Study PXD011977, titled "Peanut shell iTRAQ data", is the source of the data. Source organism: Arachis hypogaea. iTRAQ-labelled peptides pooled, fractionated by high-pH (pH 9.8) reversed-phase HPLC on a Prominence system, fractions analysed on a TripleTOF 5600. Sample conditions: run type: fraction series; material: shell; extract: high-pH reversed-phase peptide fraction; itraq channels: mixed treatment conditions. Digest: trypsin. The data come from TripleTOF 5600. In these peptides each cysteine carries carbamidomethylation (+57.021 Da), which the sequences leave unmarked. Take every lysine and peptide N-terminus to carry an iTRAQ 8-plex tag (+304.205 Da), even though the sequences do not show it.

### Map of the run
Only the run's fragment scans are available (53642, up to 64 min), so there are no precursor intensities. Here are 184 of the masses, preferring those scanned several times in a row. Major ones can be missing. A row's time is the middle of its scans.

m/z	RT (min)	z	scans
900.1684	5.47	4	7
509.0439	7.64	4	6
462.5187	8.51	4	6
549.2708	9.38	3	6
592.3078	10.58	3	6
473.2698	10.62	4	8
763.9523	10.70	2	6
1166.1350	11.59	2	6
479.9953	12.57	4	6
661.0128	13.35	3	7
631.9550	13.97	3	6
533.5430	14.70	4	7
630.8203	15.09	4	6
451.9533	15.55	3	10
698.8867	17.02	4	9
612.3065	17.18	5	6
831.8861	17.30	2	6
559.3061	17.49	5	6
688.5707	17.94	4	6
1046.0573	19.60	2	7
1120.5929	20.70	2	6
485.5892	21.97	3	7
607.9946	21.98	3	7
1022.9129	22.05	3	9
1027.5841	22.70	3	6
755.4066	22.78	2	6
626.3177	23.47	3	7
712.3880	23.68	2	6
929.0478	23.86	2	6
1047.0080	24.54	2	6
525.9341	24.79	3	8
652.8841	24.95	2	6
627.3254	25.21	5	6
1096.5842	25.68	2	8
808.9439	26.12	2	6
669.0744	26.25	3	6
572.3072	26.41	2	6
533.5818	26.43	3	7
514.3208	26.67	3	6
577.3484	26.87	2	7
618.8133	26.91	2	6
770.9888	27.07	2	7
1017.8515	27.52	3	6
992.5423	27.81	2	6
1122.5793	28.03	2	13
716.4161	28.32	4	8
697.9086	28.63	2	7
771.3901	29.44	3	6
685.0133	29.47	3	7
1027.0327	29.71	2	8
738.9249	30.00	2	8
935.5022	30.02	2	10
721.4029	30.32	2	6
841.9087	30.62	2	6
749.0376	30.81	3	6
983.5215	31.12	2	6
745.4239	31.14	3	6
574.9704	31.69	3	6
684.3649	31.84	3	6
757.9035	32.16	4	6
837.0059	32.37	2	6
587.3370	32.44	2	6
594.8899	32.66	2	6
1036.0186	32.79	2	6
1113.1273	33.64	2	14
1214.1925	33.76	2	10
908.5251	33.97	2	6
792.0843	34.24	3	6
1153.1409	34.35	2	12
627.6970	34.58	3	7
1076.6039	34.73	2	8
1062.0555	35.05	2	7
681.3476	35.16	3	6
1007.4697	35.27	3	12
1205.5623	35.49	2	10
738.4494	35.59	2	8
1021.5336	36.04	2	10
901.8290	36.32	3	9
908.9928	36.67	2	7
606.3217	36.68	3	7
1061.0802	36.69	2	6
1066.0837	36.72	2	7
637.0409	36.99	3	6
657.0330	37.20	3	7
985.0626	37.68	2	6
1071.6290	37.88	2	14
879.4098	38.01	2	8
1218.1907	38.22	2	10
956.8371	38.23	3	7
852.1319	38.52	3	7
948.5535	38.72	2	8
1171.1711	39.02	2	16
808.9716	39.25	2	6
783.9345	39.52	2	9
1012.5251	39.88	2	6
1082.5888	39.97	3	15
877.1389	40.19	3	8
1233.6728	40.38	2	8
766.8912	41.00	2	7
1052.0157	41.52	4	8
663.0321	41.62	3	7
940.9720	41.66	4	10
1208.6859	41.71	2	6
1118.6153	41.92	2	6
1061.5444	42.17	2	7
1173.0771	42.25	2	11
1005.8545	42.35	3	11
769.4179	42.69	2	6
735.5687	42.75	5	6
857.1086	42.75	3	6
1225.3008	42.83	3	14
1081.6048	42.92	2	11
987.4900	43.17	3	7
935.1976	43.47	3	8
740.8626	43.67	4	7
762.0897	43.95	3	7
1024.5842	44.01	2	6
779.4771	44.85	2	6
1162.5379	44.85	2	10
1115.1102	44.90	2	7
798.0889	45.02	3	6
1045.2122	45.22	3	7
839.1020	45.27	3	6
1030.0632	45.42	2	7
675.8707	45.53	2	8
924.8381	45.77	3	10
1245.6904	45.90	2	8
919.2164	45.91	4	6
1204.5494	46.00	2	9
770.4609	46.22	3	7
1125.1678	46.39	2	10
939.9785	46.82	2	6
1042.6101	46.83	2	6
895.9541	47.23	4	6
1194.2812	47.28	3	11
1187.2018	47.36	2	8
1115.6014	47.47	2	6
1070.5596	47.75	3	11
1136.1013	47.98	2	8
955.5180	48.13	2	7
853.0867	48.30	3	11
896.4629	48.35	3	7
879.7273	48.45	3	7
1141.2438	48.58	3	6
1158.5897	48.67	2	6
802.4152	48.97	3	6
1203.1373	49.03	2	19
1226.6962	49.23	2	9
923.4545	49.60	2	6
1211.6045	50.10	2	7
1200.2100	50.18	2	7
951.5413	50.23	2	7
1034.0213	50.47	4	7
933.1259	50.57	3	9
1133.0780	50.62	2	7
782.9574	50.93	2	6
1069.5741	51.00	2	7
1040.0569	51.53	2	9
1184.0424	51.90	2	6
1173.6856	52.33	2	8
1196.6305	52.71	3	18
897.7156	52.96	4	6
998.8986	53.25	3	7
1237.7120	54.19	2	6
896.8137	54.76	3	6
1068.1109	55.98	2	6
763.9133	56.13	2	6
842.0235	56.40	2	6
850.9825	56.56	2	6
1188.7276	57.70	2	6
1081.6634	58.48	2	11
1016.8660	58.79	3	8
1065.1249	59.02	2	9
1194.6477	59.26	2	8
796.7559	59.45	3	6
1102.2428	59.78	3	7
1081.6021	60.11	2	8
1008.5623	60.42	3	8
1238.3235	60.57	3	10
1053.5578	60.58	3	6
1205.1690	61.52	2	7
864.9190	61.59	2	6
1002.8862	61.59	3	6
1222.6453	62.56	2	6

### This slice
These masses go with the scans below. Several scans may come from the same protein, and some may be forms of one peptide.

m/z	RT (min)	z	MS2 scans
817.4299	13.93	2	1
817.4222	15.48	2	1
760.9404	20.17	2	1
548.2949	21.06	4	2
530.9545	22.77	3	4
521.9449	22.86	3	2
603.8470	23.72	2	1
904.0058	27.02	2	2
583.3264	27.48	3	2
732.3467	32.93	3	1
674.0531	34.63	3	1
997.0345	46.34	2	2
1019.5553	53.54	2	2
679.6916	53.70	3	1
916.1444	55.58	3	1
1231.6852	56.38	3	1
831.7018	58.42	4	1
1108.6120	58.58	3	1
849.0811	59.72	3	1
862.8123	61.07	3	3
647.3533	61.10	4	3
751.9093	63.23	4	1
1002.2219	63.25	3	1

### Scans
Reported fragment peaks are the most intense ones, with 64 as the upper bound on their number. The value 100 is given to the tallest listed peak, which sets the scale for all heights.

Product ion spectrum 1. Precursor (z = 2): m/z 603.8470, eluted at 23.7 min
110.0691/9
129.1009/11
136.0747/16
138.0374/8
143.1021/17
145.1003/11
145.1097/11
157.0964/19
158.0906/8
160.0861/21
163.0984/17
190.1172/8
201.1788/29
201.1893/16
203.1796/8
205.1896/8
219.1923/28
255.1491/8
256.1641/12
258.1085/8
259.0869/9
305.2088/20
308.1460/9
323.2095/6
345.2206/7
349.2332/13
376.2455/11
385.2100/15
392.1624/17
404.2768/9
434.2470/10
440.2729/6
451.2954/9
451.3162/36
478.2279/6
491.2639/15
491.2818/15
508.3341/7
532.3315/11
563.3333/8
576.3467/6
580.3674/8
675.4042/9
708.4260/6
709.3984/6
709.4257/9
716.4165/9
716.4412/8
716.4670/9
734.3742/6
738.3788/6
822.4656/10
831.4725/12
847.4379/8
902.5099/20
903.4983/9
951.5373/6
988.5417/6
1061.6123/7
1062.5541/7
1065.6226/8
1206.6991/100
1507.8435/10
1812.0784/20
Putative peptide: ADALFIPR
Estimated confidence: high, 90%
From: Nucleoporin autopeptidase (Ahy_B05g075683, A0A444Z1T3)
Fragment matches: 532.3315 [y4] | 323.2095 [y5^2+] | 716.4412 [y6] | 831.4725 [y7] | 376.2455 [b1] | 491.2818 [b2] | 675.4042 [b4] | 822.4656 [b5] | 158.0906 [y1-NH3] | 255.1491 [y2-NH3]

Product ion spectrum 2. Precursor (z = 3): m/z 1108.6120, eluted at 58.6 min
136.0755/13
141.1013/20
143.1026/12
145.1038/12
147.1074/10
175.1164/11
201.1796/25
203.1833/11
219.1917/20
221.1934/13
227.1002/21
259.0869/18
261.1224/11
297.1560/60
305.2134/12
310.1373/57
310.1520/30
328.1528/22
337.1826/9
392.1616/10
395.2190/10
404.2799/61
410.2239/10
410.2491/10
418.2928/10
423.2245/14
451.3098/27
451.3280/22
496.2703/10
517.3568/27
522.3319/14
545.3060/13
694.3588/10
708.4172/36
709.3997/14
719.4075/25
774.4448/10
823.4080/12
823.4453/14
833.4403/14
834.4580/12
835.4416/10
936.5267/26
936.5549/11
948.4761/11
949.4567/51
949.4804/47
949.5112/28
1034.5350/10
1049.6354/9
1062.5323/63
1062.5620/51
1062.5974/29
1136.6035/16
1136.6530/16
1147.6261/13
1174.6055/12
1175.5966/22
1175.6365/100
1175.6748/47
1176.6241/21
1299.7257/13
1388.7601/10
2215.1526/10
Putative peptide: VISDDDLIPETIPAQLYSIIDGEAK
Estimated confidence: very high, 99%
From: HP domain-containing protein (Ahy_A03g015563, A0A445E0T2)
Fragment matches: 451.3098 [y1] | 708.4172 [y4] | 823.4453 [y5] | 936.5267 [y6] | 1049.6354 [y7] | 1136.6530 [y8] | 1299.7257 [y9] | 404.2799 [b1] | 517.3568 [b2] | 834.4580 [b5] | 949.4804 [b6] | 1062.5620 [b7] | 1175.6365 [b8] | 297.1560 [PAQ internal] | 310.1373 [PET-H2O internal] | 328.1528 [PET internal] | 136.0755 [Imm-Y] | 305.2134 [whole tag]

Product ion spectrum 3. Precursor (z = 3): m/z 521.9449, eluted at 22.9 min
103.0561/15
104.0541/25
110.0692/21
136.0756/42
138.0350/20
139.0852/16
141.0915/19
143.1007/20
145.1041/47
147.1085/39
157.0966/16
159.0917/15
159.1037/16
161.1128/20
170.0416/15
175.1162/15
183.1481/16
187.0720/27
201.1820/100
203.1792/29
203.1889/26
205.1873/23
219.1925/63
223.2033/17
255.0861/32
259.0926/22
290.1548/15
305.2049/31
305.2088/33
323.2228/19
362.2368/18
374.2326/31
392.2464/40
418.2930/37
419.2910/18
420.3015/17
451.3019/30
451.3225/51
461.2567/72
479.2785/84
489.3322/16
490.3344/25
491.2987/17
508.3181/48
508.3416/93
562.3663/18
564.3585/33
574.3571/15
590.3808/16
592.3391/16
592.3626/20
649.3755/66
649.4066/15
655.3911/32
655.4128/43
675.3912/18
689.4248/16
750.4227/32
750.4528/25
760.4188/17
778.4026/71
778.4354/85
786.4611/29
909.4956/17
Putative peptide: SSIGEMFGK
Estimated confidence: very high, 99%
From: a variant or close relative of Histidine--tRNA ligase, cytoplasmic (Ahy_A04g021479, A0A445DKF6)
Fragment matches: 451.3225 [y1] | 508.3416 [y2] | 655.4128 [y3] | 786.4611 [y4] | 392.2464 [b1] | 479.2785 [b2] | 592.3626 [b3] | 649.3755 [b4] | 778.4354 [b5] | 490.3344 [y2-H2O] | 574.3571 [b3-H2O] | 760.4188 [b5-H2O] | 564.3585 [a3] | 104.0541 [Imm-M]

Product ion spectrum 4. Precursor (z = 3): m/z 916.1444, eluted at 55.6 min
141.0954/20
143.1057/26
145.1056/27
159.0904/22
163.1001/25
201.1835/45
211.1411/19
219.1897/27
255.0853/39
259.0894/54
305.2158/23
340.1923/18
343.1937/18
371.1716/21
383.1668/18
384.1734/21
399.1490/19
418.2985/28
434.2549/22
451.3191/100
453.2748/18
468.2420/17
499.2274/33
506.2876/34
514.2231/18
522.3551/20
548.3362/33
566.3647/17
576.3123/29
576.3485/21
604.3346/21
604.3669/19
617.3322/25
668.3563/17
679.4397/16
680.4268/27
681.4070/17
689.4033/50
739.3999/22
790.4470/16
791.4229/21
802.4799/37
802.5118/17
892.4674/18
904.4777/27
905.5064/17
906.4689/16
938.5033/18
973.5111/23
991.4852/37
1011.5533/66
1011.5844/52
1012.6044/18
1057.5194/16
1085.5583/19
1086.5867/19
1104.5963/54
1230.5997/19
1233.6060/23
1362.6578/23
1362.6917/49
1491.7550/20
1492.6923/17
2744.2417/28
Putative peptide: EGLWNSLEEEMLPSFSAAK
Estimated confidence: very high, 99%
From: Uncharacterized protein (Ahy_B10g105865, A0A444X945)
Fragment matches: 451.3191 [y1] | 522.3551 [y2] | 680.4268 [y4] | 1011.5844 [y7] | 506.2876 [y7^2+] | 434.2549 [b1] | 604.3669 [b3] | 790.4470 [b4] | 904.4777 [b5] | 1104.5963 [b7] | 1362.6917 [b9] | 1491.7550 [b10] | 973.5111 [b6-H2O] | 1086.5867 [b7-H2O] | 159.0904 [Imm-W] | 305.2158 [whole tag]

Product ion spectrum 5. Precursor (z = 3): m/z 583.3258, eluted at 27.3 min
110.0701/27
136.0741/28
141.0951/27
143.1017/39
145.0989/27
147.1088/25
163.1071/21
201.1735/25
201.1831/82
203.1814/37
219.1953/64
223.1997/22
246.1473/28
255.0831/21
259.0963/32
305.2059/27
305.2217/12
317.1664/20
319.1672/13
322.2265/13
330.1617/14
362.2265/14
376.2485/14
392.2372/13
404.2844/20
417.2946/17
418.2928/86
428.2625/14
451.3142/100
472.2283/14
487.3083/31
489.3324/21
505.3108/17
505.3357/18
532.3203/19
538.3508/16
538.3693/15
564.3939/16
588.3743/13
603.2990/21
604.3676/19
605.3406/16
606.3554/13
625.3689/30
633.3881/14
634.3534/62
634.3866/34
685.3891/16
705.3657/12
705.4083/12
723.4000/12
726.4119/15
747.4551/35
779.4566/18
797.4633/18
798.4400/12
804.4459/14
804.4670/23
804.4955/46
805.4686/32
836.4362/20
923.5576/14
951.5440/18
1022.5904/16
Putative peptide: LAN[Deamidated]TMFNSLK
Estimated confidence: high, 95%
From: HP domain-containing protein (Ahy_A03g015563, A0A445E0T2)
Fragment matches: 451.3142 [y1] | 564.3939 [y2] | 418.2928 [b1] | 489.3324 [b2] | 604.3676 [b3] | 705.4083 [b4] | 836.4362 [b5] | 747.4551 [y4-H2O]

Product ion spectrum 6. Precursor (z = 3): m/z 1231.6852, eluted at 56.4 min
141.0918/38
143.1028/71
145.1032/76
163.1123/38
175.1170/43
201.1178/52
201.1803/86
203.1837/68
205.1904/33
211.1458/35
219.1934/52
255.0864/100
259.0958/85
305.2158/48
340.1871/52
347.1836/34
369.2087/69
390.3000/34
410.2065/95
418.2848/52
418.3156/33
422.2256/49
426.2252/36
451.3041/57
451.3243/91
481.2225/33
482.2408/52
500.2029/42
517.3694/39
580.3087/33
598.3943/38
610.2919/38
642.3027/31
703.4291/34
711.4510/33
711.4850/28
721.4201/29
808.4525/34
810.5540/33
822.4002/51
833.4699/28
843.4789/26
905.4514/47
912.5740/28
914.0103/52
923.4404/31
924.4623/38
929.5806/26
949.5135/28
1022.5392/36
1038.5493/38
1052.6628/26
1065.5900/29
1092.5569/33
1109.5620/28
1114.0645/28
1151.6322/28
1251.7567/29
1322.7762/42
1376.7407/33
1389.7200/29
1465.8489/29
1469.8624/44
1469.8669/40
Putative peptide: LKQEGSAFLEDAGSADALNDLEVLFK
Estimated confidence: high, 90%
From: Histidine--tRNA ligase, cytoplasmic (Ahy_A04g021479, A0A445DKF6)
Fragment matches: 451.3243 [y1] | 598.3943 [y2] | 810.5540 [y4] | 1052.6628 [y6] | 1465.8489 [y10] | 1251.7567 [b6] | 1322.7762 [b7] | 1469.8624 [b8] | 914.0103 [b11^2+] | 949.5135 [b12^2+] | 390.3000 [a1] | 305.2158 [whole tag]

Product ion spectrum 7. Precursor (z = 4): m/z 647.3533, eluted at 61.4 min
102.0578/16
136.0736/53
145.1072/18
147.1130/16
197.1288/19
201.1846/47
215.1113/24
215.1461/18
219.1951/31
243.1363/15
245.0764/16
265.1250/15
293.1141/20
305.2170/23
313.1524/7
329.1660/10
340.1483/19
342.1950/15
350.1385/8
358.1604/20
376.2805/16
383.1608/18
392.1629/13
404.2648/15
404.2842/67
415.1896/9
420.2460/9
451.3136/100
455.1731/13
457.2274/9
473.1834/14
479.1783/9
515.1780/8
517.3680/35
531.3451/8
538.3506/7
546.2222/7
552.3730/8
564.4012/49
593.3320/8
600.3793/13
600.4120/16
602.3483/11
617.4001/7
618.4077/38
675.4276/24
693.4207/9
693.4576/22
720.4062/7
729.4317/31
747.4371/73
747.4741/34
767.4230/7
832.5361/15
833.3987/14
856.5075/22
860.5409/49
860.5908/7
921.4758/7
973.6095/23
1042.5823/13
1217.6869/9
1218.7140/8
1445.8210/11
Putative peptide: VLTELLDELDVGEYEIK
Estimated confidence: very high, 99%
From: Histidine--tRNA ligase, cytoplasmic (Ahy_A04g021479, A0A445DKF6)
Fragment matches: 451.3136 [y1] | 564.4012 [y2] | 693.4576 [y3] | 856.5075 [y4] | 1042.5823 [y6] | 404.2842 [b1] | 517.3680 [b2] | 618.4077 [b3] | 860.5409 [b5] | 973.6095 [b6] | 1217.6869 [b8] | 1445.8210 [b10] | 675.4276 [y3-H2O] | 420.2460 [y4-NH3^2+] | 600.4120 [b3-H2O] | 729.4317 [b4-H2O] | 376.2805 [a1] | 243.1363 [EL internal] | 245.0764 [DE internal] | 293.1141 [EY internal] | 340.1483 [LDE-H2O internal] | 358.1604 [LDE internal] | 457.2274 [ELDV internal] | 479.1783 [GEYE internal] | 136.0736 [Imm-Y]

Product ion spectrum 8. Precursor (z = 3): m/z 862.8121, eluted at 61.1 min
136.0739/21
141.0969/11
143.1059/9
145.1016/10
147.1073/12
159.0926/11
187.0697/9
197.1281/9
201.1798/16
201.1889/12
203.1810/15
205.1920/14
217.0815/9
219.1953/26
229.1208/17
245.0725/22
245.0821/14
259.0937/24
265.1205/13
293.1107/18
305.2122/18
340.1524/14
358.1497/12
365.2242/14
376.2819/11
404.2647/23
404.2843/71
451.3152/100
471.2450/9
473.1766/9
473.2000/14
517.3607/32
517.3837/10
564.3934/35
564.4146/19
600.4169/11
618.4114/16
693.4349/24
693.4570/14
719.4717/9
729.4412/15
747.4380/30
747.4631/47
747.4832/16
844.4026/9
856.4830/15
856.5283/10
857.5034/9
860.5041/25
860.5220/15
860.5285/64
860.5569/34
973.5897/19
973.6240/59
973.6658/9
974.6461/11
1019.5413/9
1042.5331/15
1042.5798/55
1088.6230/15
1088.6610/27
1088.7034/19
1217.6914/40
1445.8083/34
Same neutral mass as scan 7, in a different charge state and at about the same time. Shared peaks include that scan's b3, b5, b6, b8, b10, y1, y2 and y6.
Putative peptide: VLTELLDELDVGEYEIK
Estimated confidence: very high, 99%
From: Histidine--tRNA ligase, cytoplasmic (Ahy_A04g021479, A0A445DKF6)
Fragment matches: 451.3152 [y1] | 564.3934 [y2] | 693.4349 [y3] | 1042.5798 [y6] | 404.2843 [b1] | 517.3607 [b2] | 618.4114 [b3] | 747.4631 [b4] | 860.5285 [b5] | 973.6240 [b6] | 1088.6610 [b7] | 1217.6914 [b8] | 1445.8083 [b10] | 729.4412 [b4-H2O] | 376.2819 [a1] | 187.0697 [GE internal] | 265.1205 [EY-CO internal] | 293.1107 [EY internal] | 471.2450 [ELLD internal] | 136.0739 [Imm-Y] | 305.2122 [whole tag]

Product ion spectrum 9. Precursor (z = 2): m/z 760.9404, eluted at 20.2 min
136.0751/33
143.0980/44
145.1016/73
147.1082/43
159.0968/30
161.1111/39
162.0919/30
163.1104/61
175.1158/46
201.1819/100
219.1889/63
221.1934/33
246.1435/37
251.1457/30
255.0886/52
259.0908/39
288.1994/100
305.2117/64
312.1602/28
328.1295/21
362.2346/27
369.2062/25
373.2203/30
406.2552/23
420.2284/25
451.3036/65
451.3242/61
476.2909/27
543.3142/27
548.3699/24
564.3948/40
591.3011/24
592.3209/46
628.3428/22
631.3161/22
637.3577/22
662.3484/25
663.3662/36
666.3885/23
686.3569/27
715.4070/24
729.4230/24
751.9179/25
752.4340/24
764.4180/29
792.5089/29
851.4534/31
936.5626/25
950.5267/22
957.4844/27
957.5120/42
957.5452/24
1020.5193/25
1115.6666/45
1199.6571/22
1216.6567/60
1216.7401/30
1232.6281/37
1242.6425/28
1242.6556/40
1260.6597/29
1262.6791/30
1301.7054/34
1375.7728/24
Putative peptide: THWLDLK
Estimated confidence: low, 55%
Also possible: something else - low, 45%
From: Dirigent protein (Ahy_B02g061375, A0A445AKX5), if the peptide is right
Fragment matches: 451.3242 [y1] | 564.3948 [y2] | 792.5089 [y4] | 1115.6666 [y6] | 406.2552 [b1] | 543.3142 [b2] | 957.5120 [b5] | 752.4340 [precursor-NH3^2+] | 305.2117 [whole tag]

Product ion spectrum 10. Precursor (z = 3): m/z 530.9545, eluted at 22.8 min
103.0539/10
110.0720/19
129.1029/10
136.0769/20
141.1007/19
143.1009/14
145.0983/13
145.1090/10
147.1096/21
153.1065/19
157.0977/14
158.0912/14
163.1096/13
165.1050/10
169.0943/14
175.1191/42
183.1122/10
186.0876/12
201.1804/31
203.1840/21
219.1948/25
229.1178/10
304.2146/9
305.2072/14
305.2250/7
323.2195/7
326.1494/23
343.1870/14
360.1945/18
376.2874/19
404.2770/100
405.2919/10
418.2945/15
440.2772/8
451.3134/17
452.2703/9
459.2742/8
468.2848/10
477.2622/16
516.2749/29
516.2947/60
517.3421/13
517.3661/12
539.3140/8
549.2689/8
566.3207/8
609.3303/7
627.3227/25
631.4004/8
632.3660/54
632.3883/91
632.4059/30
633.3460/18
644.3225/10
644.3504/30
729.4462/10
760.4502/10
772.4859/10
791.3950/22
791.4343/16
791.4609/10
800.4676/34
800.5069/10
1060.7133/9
Putative peptide: VLDPAFQGVGQR
Estimated confidence: very high, 99%
From: HP domain-containing protein (Ahy_A03g015563, A0A445E0T2)
Fragment matches: 175.1191 [y1] | 360.1945 [y3] | 459.2742 [y4] | 516.2947 [y5] | 644.3504 [y6] | 404.2770 [b1] | 517.3661 [b2] | 632.3883 [b3] | 729.4462 [b4] | 800.4676 [b5] | 158.0912 [y1-NH3] | 627.3227 [y6-NH3] | 376.2874 [a1] | 772.4859 [a5]

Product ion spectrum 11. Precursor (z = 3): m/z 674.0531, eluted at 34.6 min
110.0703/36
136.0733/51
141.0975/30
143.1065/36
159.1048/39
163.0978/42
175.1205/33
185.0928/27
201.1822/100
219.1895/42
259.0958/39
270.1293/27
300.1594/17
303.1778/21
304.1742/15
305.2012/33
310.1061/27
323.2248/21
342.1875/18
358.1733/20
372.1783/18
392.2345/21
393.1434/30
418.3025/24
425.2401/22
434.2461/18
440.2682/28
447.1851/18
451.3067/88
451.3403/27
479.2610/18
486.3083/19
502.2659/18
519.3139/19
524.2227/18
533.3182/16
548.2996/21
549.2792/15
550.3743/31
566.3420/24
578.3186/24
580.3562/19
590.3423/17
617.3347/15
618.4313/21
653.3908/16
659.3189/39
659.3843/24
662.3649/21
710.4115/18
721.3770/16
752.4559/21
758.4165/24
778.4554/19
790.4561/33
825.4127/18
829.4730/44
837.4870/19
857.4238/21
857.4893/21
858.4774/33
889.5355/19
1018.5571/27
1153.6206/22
Putative peptide: SLIDGVEHIAMVK
Estimated confidence: high, 90%
From: GTP cyclohydrolase II (Ahy_B04g068952, A0A444ZB79)
Fragment matches: 451.3067 [y1] | 550.3743 [y2] | 752.4559 [y4] | 758.4165 [y11^2+] | 392.2345 [b1] | 790.4561 [b5] | 889.5355 [b6] | 1018.5571 [b7] | 578.3186 [b8^2+] | 110.0703 [Imm-H]

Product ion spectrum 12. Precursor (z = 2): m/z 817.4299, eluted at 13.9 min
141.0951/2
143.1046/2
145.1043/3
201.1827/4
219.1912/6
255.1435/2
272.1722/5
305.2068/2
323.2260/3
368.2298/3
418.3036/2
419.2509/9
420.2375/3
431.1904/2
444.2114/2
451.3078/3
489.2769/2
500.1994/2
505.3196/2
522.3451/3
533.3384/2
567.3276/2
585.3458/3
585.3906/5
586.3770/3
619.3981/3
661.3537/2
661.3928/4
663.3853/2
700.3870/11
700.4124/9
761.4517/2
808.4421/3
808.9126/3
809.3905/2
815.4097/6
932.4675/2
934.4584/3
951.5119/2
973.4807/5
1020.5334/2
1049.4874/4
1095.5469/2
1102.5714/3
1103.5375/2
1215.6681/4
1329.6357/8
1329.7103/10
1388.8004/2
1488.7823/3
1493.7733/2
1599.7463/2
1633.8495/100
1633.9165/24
Putative peptide: NLEASN[Deamidated]DVTIPR
Estimated confidence: very high, 99%
From: Histidine--tRNA ligase, cytoplasmic (Ahy_A04g021479, A0A445DKF6)
Fragment matches: 272.1722 [y2] | 700.3870 [y6] | 815.4097 [y7] | 973.4807 [y9] | 419.2509 [b1] | 934.4584 [b6] | 1049.4874 [b7] | 255.1435 [y2-NH3] | 368.2298 [y3-NH3] | 808.9126 [precursor-NH3^2+] | 1633.8495 [precursor] | 305.2068 [whole tag]

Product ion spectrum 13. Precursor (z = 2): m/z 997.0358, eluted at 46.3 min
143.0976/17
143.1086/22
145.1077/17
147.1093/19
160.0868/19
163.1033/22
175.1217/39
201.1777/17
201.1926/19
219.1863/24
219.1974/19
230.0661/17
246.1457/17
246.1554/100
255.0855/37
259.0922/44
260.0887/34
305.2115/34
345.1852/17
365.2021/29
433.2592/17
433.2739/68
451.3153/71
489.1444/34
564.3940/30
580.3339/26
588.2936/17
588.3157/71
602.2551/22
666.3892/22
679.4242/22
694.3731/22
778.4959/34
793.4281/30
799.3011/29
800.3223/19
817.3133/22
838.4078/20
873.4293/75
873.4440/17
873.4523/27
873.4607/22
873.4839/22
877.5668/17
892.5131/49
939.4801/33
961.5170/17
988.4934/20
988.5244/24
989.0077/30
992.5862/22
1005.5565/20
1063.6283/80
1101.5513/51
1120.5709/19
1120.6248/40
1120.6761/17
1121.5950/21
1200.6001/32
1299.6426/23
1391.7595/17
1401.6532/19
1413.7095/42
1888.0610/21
Putative peptide: QFNVVLN[Deamidated]GLDNLDAR
Estimated confidence: very high, 98%
From: SUMO-activating enzyme subunit (Ahy_B08g089835, A0A444XYY5)
Fragment matches: 175.1217 [y1] | 246.1554 [y2] | 588.3157 [y5] | 873.4440 [y8] | 1101.5513 [y10] | 1200.6001 [y11] | 1413.7095 [y13] | 433.2739 [b1] | 580.3339 [b2] | 694.3731 [b3] | 892.5131 [b5] | 1120.6248 [b7] | 666.3892 [a3] | 988.5244 [precursor-NH3^2+] | 305.2115 [whole tag]

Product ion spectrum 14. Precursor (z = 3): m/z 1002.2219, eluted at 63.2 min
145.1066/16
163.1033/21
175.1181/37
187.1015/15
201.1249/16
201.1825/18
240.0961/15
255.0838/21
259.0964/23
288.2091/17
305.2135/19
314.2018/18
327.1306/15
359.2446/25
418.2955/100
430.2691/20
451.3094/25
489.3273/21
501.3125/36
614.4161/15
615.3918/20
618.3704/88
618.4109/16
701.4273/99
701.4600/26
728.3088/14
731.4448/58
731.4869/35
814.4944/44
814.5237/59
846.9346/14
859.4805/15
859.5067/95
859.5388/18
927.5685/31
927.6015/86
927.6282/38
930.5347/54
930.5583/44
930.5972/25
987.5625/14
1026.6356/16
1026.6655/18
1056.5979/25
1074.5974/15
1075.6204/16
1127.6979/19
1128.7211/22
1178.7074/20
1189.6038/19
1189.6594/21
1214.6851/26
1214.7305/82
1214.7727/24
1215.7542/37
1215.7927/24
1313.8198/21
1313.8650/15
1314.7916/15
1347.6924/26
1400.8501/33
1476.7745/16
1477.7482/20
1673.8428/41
Putative peptide: LAEIQAGSDGTEQSVSTVLLSLAAALR
Estimated confidence: very high, 99%
From: Histidine--tRNA ligase, cytoplasmic (Ahy_A04g021479, A0A445DKF6)
Fragment matches: 175.1181 [y1] | 359.2446 [y3] | 430.2691 [y4] | 501.3125 [y5] | 701.4273 [y7] | 814.5237 [y8] | 927.6015 [y9] | 1026.6655 [y10] | 1127.6979 [y11] | 1214.7305 [y12] | 1313.8198 [y13] | 1400.8501 [y14] | 418.2955 [b1] | 489.3273 [b2] | 618.3704 [b3] | 859.5067 [b5] | 930.5583 [b6] | 987.5625 [b7] | 1074.5974 [b8] | 1189.6594 [b9] | 1347.6924 [b11] | 1476.7745 [b12] | 1056.5979 [b8-H2O] | 1673.8428 [b14-H2O] | 305.2135 [whole tag]

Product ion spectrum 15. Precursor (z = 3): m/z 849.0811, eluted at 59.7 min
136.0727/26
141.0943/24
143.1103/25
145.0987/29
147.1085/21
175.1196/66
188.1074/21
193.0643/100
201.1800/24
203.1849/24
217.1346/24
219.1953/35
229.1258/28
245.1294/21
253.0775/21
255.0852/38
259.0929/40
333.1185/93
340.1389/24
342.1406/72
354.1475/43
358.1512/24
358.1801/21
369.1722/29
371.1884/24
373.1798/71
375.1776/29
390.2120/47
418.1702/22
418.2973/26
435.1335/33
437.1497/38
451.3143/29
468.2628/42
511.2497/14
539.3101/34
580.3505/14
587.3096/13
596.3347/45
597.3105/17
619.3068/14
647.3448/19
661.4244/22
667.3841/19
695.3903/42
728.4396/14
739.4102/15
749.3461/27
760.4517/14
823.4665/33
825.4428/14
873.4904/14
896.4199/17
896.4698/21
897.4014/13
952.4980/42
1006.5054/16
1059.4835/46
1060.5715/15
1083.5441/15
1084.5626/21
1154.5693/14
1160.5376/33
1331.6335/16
Putative peptide: YAGVQEMMGLTYFMLDQSR picked at isotope +1
Estimated confidence: very high, 99%
From: Uncharacterized protein (Ahy_B10g105865, A0A444X945)
Fragment matches: 175.1196 [y1] | 390.2120 [y3] | 749.3461 [y6] | 375.1776 [y6^2+] | 896.4199 [y7] | 1059.4835 [y8] | 1160.5376 [y9] | 539.3101 [b2] | 596.3347 [b3] | 695.3903 [b4] | 823.4665 [b5] | 952.4980 [b6] | 1083.5441 [b7] | 373.1798 [y3-NH3] | 136.0727 [Imm-Y]

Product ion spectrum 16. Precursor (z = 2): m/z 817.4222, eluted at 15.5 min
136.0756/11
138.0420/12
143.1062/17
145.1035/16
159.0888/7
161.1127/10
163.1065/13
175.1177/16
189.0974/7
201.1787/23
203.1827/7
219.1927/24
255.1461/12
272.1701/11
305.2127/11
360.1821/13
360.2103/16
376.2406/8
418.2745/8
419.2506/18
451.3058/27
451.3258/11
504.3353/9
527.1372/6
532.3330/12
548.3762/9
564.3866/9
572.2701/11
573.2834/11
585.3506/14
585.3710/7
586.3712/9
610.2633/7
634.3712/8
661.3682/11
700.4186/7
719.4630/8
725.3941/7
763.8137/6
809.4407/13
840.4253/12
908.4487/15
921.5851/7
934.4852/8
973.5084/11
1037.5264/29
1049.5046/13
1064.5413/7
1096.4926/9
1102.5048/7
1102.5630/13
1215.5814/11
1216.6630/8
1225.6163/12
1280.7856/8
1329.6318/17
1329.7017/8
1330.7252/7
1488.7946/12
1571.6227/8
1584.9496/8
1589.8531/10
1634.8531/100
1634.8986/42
Same precursor as scan 12, but 2 min later. Recurring here: that scan's b1, b7 and y2.
Putative peptide: NLEASN[Deamidated]DVTIPR
Estimated confidence: moderate, 80%
Also possible: something else - very low, 20%
From: Histidine--tRNA ligase, cytoplasmic (Ahy_A04g021479, A0A445DKF6), if the peptide is right
Fragment matches: 175.1177 [y1] | 272.1701 [y2] | 585.3710 [y5] | 973.5084 [y9] | 419.2506 [b1] | 532.3330 [b2] | 934.4852 [b6] | 1049.5046 [b7] | 255.1461 [y2-NH3] | 504.3353 [a2] | 305.2127 [whole tag]

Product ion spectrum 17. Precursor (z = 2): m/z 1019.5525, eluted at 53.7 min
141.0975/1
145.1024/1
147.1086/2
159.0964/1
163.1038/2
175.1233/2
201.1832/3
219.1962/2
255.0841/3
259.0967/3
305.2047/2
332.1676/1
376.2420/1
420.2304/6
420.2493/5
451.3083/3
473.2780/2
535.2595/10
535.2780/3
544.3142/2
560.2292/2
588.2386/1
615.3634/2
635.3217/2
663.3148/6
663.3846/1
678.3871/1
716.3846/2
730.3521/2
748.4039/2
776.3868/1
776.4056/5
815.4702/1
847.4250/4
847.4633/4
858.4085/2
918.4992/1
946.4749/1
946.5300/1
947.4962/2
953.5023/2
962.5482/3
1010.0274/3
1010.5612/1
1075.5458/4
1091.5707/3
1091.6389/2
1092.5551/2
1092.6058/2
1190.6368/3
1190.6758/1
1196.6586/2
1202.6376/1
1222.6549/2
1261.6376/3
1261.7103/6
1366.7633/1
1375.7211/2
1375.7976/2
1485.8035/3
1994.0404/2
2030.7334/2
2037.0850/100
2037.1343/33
Putative peptide: DDQLAVEFVTAAANIR picked at isotope +1
Estimated confidence: very high, 99%
From: SUMO-activating enzyme subunit (Ahy_B08g089835, A0A444XYY5)
Fragment matches: 473.2780 [y4] | 544.3142 [y5] | 615.3634 [y6] | 716.3846 [y7] | 815.4702 [y8] | 962.5482 [y9] | 1091.5707 [y10] | 1190.6368 [y11] | 1261.7103 [y12] | 420.2304 [b1] | 535.2595 [b2] | 663.3148 [b3] | 776.4056 [b4] | 847.4250 [b5] | 946.5300 [b6] | 1075.5458 [b7] | 1485.8035 [y14-NH3] | 635.3217 [a3] | 748.4039 [a4] | 1010.0274 [precursor-H2O^2+]

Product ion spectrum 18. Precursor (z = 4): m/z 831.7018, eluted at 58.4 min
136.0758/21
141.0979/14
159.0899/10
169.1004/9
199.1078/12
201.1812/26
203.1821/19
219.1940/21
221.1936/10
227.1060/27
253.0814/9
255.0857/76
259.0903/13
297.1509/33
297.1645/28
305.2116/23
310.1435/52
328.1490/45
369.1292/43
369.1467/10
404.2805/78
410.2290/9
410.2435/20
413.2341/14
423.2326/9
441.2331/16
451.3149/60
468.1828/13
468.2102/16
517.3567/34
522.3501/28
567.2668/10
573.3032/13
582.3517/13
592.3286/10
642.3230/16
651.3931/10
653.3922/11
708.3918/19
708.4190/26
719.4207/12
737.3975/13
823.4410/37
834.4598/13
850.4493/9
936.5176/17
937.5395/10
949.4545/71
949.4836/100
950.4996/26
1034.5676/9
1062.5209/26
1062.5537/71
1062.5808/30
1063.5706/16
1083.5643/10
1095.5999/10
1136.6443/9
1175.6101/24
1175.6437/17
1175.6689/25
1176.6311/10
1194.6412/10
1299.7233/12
The same neutral mass as scan 2, at another charge and at about the same time. Shared peaks include scan 2's b7, b8, y1, y4, y5, y6, y8 and y9.
Putative peptide: VISDDDLIPETIPAQLYSIIDGEAK
Estimated confidence: very high, 99%
From: HP domain-containing protein (Ahy_A03g015563, A0A445E0T2)
Fragment matches: 451.3149 [y1] | 522.3501 [y2] | 651.3931 [y3] | 708.4190 [y4] | 823.4410 [y5] | 936.5176 [y6] | 1136.6443 [y8] | 1299.7233 [y9] | 404.2805 [b1] | 517.3567 [b2] | 719.4207 [b4] | 834.4598 [b5] | 949.4836 [b6] | 1062.5537 [b7] | 1175.6437 [b8] | 1034.5676 [a7] | 328.1490 [PET internal] | 441.2331 [IPET internal] | 573.3032 [PAQLY internal] | 136.0758 [Imm-Y] | 305.2116 [whole tag]

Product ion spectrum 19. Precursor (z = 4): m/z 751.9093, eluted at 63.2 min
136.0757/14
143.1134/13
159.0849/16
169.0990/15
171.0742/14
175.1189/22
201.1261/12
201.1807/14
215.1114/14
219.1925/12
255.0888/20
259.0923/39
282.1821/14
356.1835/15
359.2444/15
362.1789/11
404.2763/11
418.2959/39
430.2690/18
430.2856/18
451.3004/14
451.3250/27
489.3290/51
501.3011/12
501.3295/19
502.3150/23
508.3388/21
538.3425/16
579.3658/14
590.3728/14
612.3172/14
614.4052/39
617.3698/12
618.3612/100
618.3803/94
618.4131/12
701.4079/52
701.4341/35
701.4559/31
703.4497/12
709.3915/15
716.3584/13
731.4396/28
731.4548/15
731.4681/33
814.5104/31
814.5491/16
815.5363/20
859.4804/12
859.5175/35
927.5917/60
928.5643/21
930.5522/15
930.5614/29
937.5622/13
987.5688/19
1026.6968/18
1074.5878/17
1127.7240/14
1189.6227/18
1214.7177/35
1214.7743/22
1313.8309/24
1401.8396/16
The same neutral mass as scan 14, at another charge and at about the same time. Recurring here: scan 14's b7, y1, y3, y4, y7, y8, y9 and y13.
Putative peptide: LAEIQAGSDGTEQSVSTVLLSLAAALR
Estimated confidence: very high, 99%
From: Histidine--tRNA ligase, cytoplasmic (Ahy_A04g021479, A0A445DKF6)
Fragment matches: 175.1189 [y1] | 359.2444 [y3] | 430.2690 [y4] | 614.4052 [y6] | 701.4341 [y7] | 814.5104 [y8] | 927.5917 [y9] | 1127.7240 [y11] | 1313.8309 [y13] | 418.2959 [b1] | 489.3290 [b2] | 618.3803 [b3] | 731.4548 [b4] | 859.5175 [b5] | 930.5522 [b6] | 987.5688 [b7] | 1189.6227 [b9] | 590.3728 [a3]

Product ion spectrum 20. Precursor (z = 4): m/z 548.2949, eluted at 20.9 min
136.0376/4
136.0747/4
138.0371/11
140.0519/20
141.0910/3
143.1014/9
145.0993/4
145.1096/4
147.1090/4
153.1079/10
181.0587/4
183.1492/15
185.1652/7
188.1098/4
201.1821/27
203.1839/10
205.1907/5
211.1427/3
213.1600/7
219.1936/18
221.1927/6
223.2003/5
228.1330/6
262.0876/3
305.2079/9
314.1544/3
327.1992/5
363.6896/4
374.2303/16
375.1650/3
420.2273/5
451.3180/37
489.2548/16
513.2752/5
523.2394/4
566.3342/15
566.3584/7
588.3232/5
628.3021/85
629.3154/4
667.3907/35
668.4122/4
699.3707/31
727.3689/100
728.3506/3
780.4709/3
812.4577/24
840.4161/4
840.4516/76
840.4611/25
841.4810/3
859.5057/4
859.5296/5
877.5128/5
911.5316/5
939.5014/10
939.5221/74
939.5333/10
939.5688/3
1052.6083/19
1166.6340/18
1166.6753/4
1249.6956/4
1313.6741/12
Putative peptide: SFTLSANARMDQLK
Estimated confidence: very low, 20%
Also possible: NQGGFDMIRSGRDK picked at isotope +1 - very low, 10%; something else - moderate, 70%
More than one sequence is compatible with the scan.
From: SHSP domain-containing protein (Ahy_A03g015067, A0A445DZD1), if the peptide is right
Fragment matches for the leading candidate: 451.3180 [y1] | 840.4611 [b5] | 911.5316 [b6]

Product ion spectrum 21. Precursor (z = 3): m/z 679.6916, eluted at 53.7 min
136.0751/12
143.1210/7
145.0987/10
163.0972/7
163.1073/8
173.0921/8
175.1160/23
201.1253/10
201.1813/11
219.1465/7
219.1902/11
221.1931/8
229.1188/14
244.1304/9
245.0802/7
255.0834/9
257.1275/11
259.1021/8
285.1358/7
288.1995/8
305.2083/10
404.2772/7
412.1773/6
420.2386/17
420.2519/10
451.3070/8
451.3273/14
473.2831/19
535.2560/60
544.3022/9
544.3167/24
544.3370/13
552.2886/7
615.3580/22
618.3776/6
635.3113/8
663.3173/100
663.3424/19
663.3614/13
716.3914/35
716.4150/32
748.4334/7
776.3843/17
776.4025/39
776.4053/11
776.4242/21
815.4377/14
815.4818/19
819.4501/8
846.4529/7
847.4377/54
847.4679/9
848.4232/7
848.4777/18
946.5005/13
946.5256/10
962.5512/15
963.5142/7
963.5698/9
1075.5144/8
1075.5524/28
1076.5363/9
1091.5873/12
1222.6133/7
Putative peptide: DDQLAVEFVTAAANIR
Estimated confidence: very high, 99%
From: SUMO-activating enzyme subunit (Ahy_B08g089835, A0A444XYY5)
Fragment matches: 175.1160 [y1] | 288.1995 [y2] | 473.2831 [y4] | 544.3167 [y5] | 615.3580 [y6] | 716.4150 [y7] | 815.4818 [y8] | 962.5512 [y9] | 1091.5873 [y10] | 420.2386 [b1] | 535.2560 [b2] | 663.3173 [b3] | 776.4053 [b4] | 847.4377 [b5] | 946.5256 [b6] | 1075.5524 [b7] | 1222.6133 [b8] | 819.4501 [a5] | 173.0921 [TA internal] | 229.1188 [VE internal] | 244.1304 [TAA internal]

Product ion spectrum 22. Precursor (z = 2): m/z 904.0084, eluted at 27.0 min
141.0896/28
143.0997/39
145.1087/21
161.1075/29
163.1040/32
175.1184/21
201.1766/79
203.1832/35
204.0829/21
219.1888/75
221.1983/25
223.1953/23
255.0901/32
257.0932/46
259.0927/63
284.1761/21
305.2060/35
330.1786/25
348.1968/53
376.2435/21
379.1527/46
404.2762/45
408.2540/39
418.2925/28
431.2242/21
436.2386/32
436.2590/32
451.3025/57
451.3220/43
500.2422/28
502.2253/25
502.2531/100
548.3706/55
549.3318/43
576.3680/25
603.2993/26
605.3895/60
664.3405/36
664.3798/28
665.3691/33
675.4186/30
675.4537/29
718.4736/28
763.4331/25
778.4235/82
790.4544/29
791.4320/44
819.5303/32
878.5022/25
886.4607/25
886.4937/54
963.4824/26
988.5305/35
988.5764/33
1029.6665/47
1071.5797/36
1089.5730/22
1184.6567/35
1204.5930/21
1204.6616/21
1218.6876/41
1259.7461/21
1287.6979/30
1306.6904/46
Putative peptide: MIDNPLTLGPK
Estimated confidence: very high, 99%
From: Dirigent protein (Ahy_B02g061375, A0A445AKX5)
Fragment matches: 451.3220 [y1] | 548.3706 [y2] | 605.3895 [y3] | 718.4736 [y4] | 819.5303 [y5] | 1029.6665 [y7] | 436.2590 [b1] | 549.3318 [b2] | 988.5305 [b6] | 1089.5730 [b7] | 1071.5797 [b7-H2O] | 1184.6567 [b8-H2O] | 408.2540 [a1]

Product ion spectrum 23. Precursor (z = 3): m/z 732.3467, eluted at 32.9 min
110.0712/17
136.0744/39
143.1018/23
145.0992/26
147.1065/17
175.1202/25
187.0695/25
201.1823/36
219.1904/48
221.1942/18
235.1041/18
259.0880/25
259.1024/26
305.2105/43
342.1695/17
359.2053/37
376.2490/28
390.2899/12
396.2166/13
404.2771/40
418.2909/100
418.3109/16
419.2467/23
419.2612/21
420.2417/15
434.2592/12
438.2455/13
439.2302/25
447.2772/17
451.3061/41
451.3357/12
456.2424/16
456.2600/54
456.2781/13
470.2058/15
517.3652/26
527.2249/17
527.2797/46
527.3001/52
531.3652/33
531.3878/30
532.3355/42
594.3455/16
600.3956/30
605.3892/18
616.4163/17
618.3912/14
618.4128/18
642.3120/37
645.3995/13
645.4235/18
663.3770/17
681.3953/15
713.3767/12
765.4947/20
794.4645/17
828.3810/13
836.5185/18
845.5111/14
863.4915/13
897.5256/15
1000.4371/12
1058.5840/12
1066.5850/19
Putative peptide: LLSFADDEGDDADAPPSR
Estimated confidence: very high, 99%
From: GCF C-terminal domain-containing protein (Ahy_A06g030907, A0A445CXS5)
Fragment matches: 175.1202 [y1] | 359.2053 [y3] | 456.2600 [y4] | 527.3001 [y5] | 642.3120 [y6] | 828.3810 [y8] | 1000.4371 [y10] | 418.2909 [b1] | 531.3878 [b2] | 618.4128 [b3] | 765.4947 [b4] | 836.5185 [b5] | 1066.5850 [b7] | 438.2455 [y4-H2O] | 439.2302 [y4-NH3] | 600.3956 [b3-H2O]

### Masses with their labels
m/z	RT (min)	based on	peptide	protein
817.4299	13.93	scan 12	NLEASN[Deamidated]DVTIPR	Histidine--tRNA ligase, cytoplasmic (A0A445DKF6)
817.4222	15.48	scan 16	NLEASN[Deamidated]DVTIPR (uncertain)	Histidine--tRNA ligase, cytoplasmic (A0A445DKF6), if the peptide is right
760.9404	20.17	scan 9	THWLDLK (uncertain)	Dirigent protein (A0A445AKX5), if the peptide is right
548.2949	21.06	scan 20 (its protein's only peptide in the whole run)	SFTLSANARMDQLK (only a guess)	SHSP domain-containing protein (A0A445DZD1), if the peptide is right (rests on one peptide)
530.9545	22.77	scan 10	VLDPAFQGVGQR	HP domain-containing protein (A0A445E0T2)
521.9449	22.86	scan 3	SSIGEMFGK	a variant or close relative of Histidine--tRNA ligase, cytoplasmic (A0A445DKF6)
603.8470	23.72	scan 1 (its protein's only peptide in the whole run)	ADALFIPR	Nucleoporin autopeptidase (A0A444Z1T3) (rests on one peptide)
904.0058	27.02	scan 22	MIDNPLTLGPK	Dirigent protein (A0A445AKX5)
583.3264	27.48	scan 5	LAN[Deamidated]TMFNSLK	HP domain-containing protein (A0A445E0T2)
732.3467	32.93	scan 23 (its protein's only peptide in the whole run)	LLSFADDEGDDADAPPSR	GCF C-terminal domain-containing protein (A0A445CXS5) (rests on one peptide)
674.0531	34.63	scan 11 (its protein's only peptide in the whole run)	SLIDGVEHIAMVK	GTP cyclohydrolase II (A0A444ZB79) (rests on one peptide)
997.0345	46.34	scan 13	QFNVVLN[Deamidated]GLDNLDAR	SUMO-activating enzyme subunit (A0A444XYY5)
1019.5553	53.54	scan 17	DDQLAVEFVTAAANIR picked at isotope +1	SUMO-activating enzyme subunit (A0A444XYY5)
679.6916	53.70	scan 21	DDQLAVEFVTAAANIR	SUMO-activating enzyme subunit (A0A444XYY5)
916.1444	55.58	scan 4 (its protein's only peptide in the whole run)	EGLWNSLEEEMLPSFSAAK	Uncharacterized protein (A0A444X945) (rests on one peptide)
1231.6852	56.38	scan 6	LKQEGSAFLEDAGSADALNDLEVLFK	Histidine--tRNA ligase, cytoplasmic (A0A445DKF6)
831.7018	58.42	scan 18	VISDDDLIPETIPAQLYSIIDGEAK	HP domain-containing protein (A0A445E0T2)
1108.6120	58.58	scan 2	VISDDDLIPETIPAQLYSIIDGEAK	HP domain-containing protein (A0A445E0T2)
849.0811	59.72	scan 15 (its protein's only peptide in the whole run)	YAGVQEMMGLTYFMLDQSR picked at isotope +1	Uncharacterized protein (A0A444X945) (rests on one peptide)
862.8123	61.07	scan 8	VLTELLDELDVGEYEIK	Histidine--tRNA ligase, cytoplasmic (A0A445DKF6)
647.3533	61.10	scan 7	VLTELLDELDVGEYEIK	Histidine--tRNA ligase, cytoplasmic (A0A445DKF6)
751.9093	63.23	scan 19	LAEIQAGSDGTEQSVSTVLLSLAAALR	Histidine--tRNA ligase, cytoplasmic (A0A445DKF6)
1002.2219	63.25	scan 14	LAEIQAGSDGTEQSVSTVLLSLAAALR	Histidine--tRNA ligase, cytoplasmic (A0A445DKF6)

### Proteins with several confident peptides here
- Scans 2, 5, 10 and 18: 3 peptides of HP domain-containing protein (Ahy_A03g015563, A0A445E0T2). These scans cover residues 7-18, 241-265 and 458-467 of its 970 residues.
- Scans 3, 6, 7, 8, 12, 14 and 19: 5 peptides of Histidine--tRNA ligase, cytoplasmic (Ahy_A04g021479, A0A445DKF6) or of its close relatives. Scan 16 may belong here too.
- Scans 4 and 15: 2 peptides of Uncharacterized protein (Ahy_B10g105865, A0A444X945). These scans cover residues 377-395 and 608-626 of its 1515 residues.
- Scans 13, 17 and 21: 2 peptides of SUMO-activating enzyme subunit (Ahy_B08g089835, A0A444XYY5). These scans cover residues 136-150 and 380-395 of its 733 residues.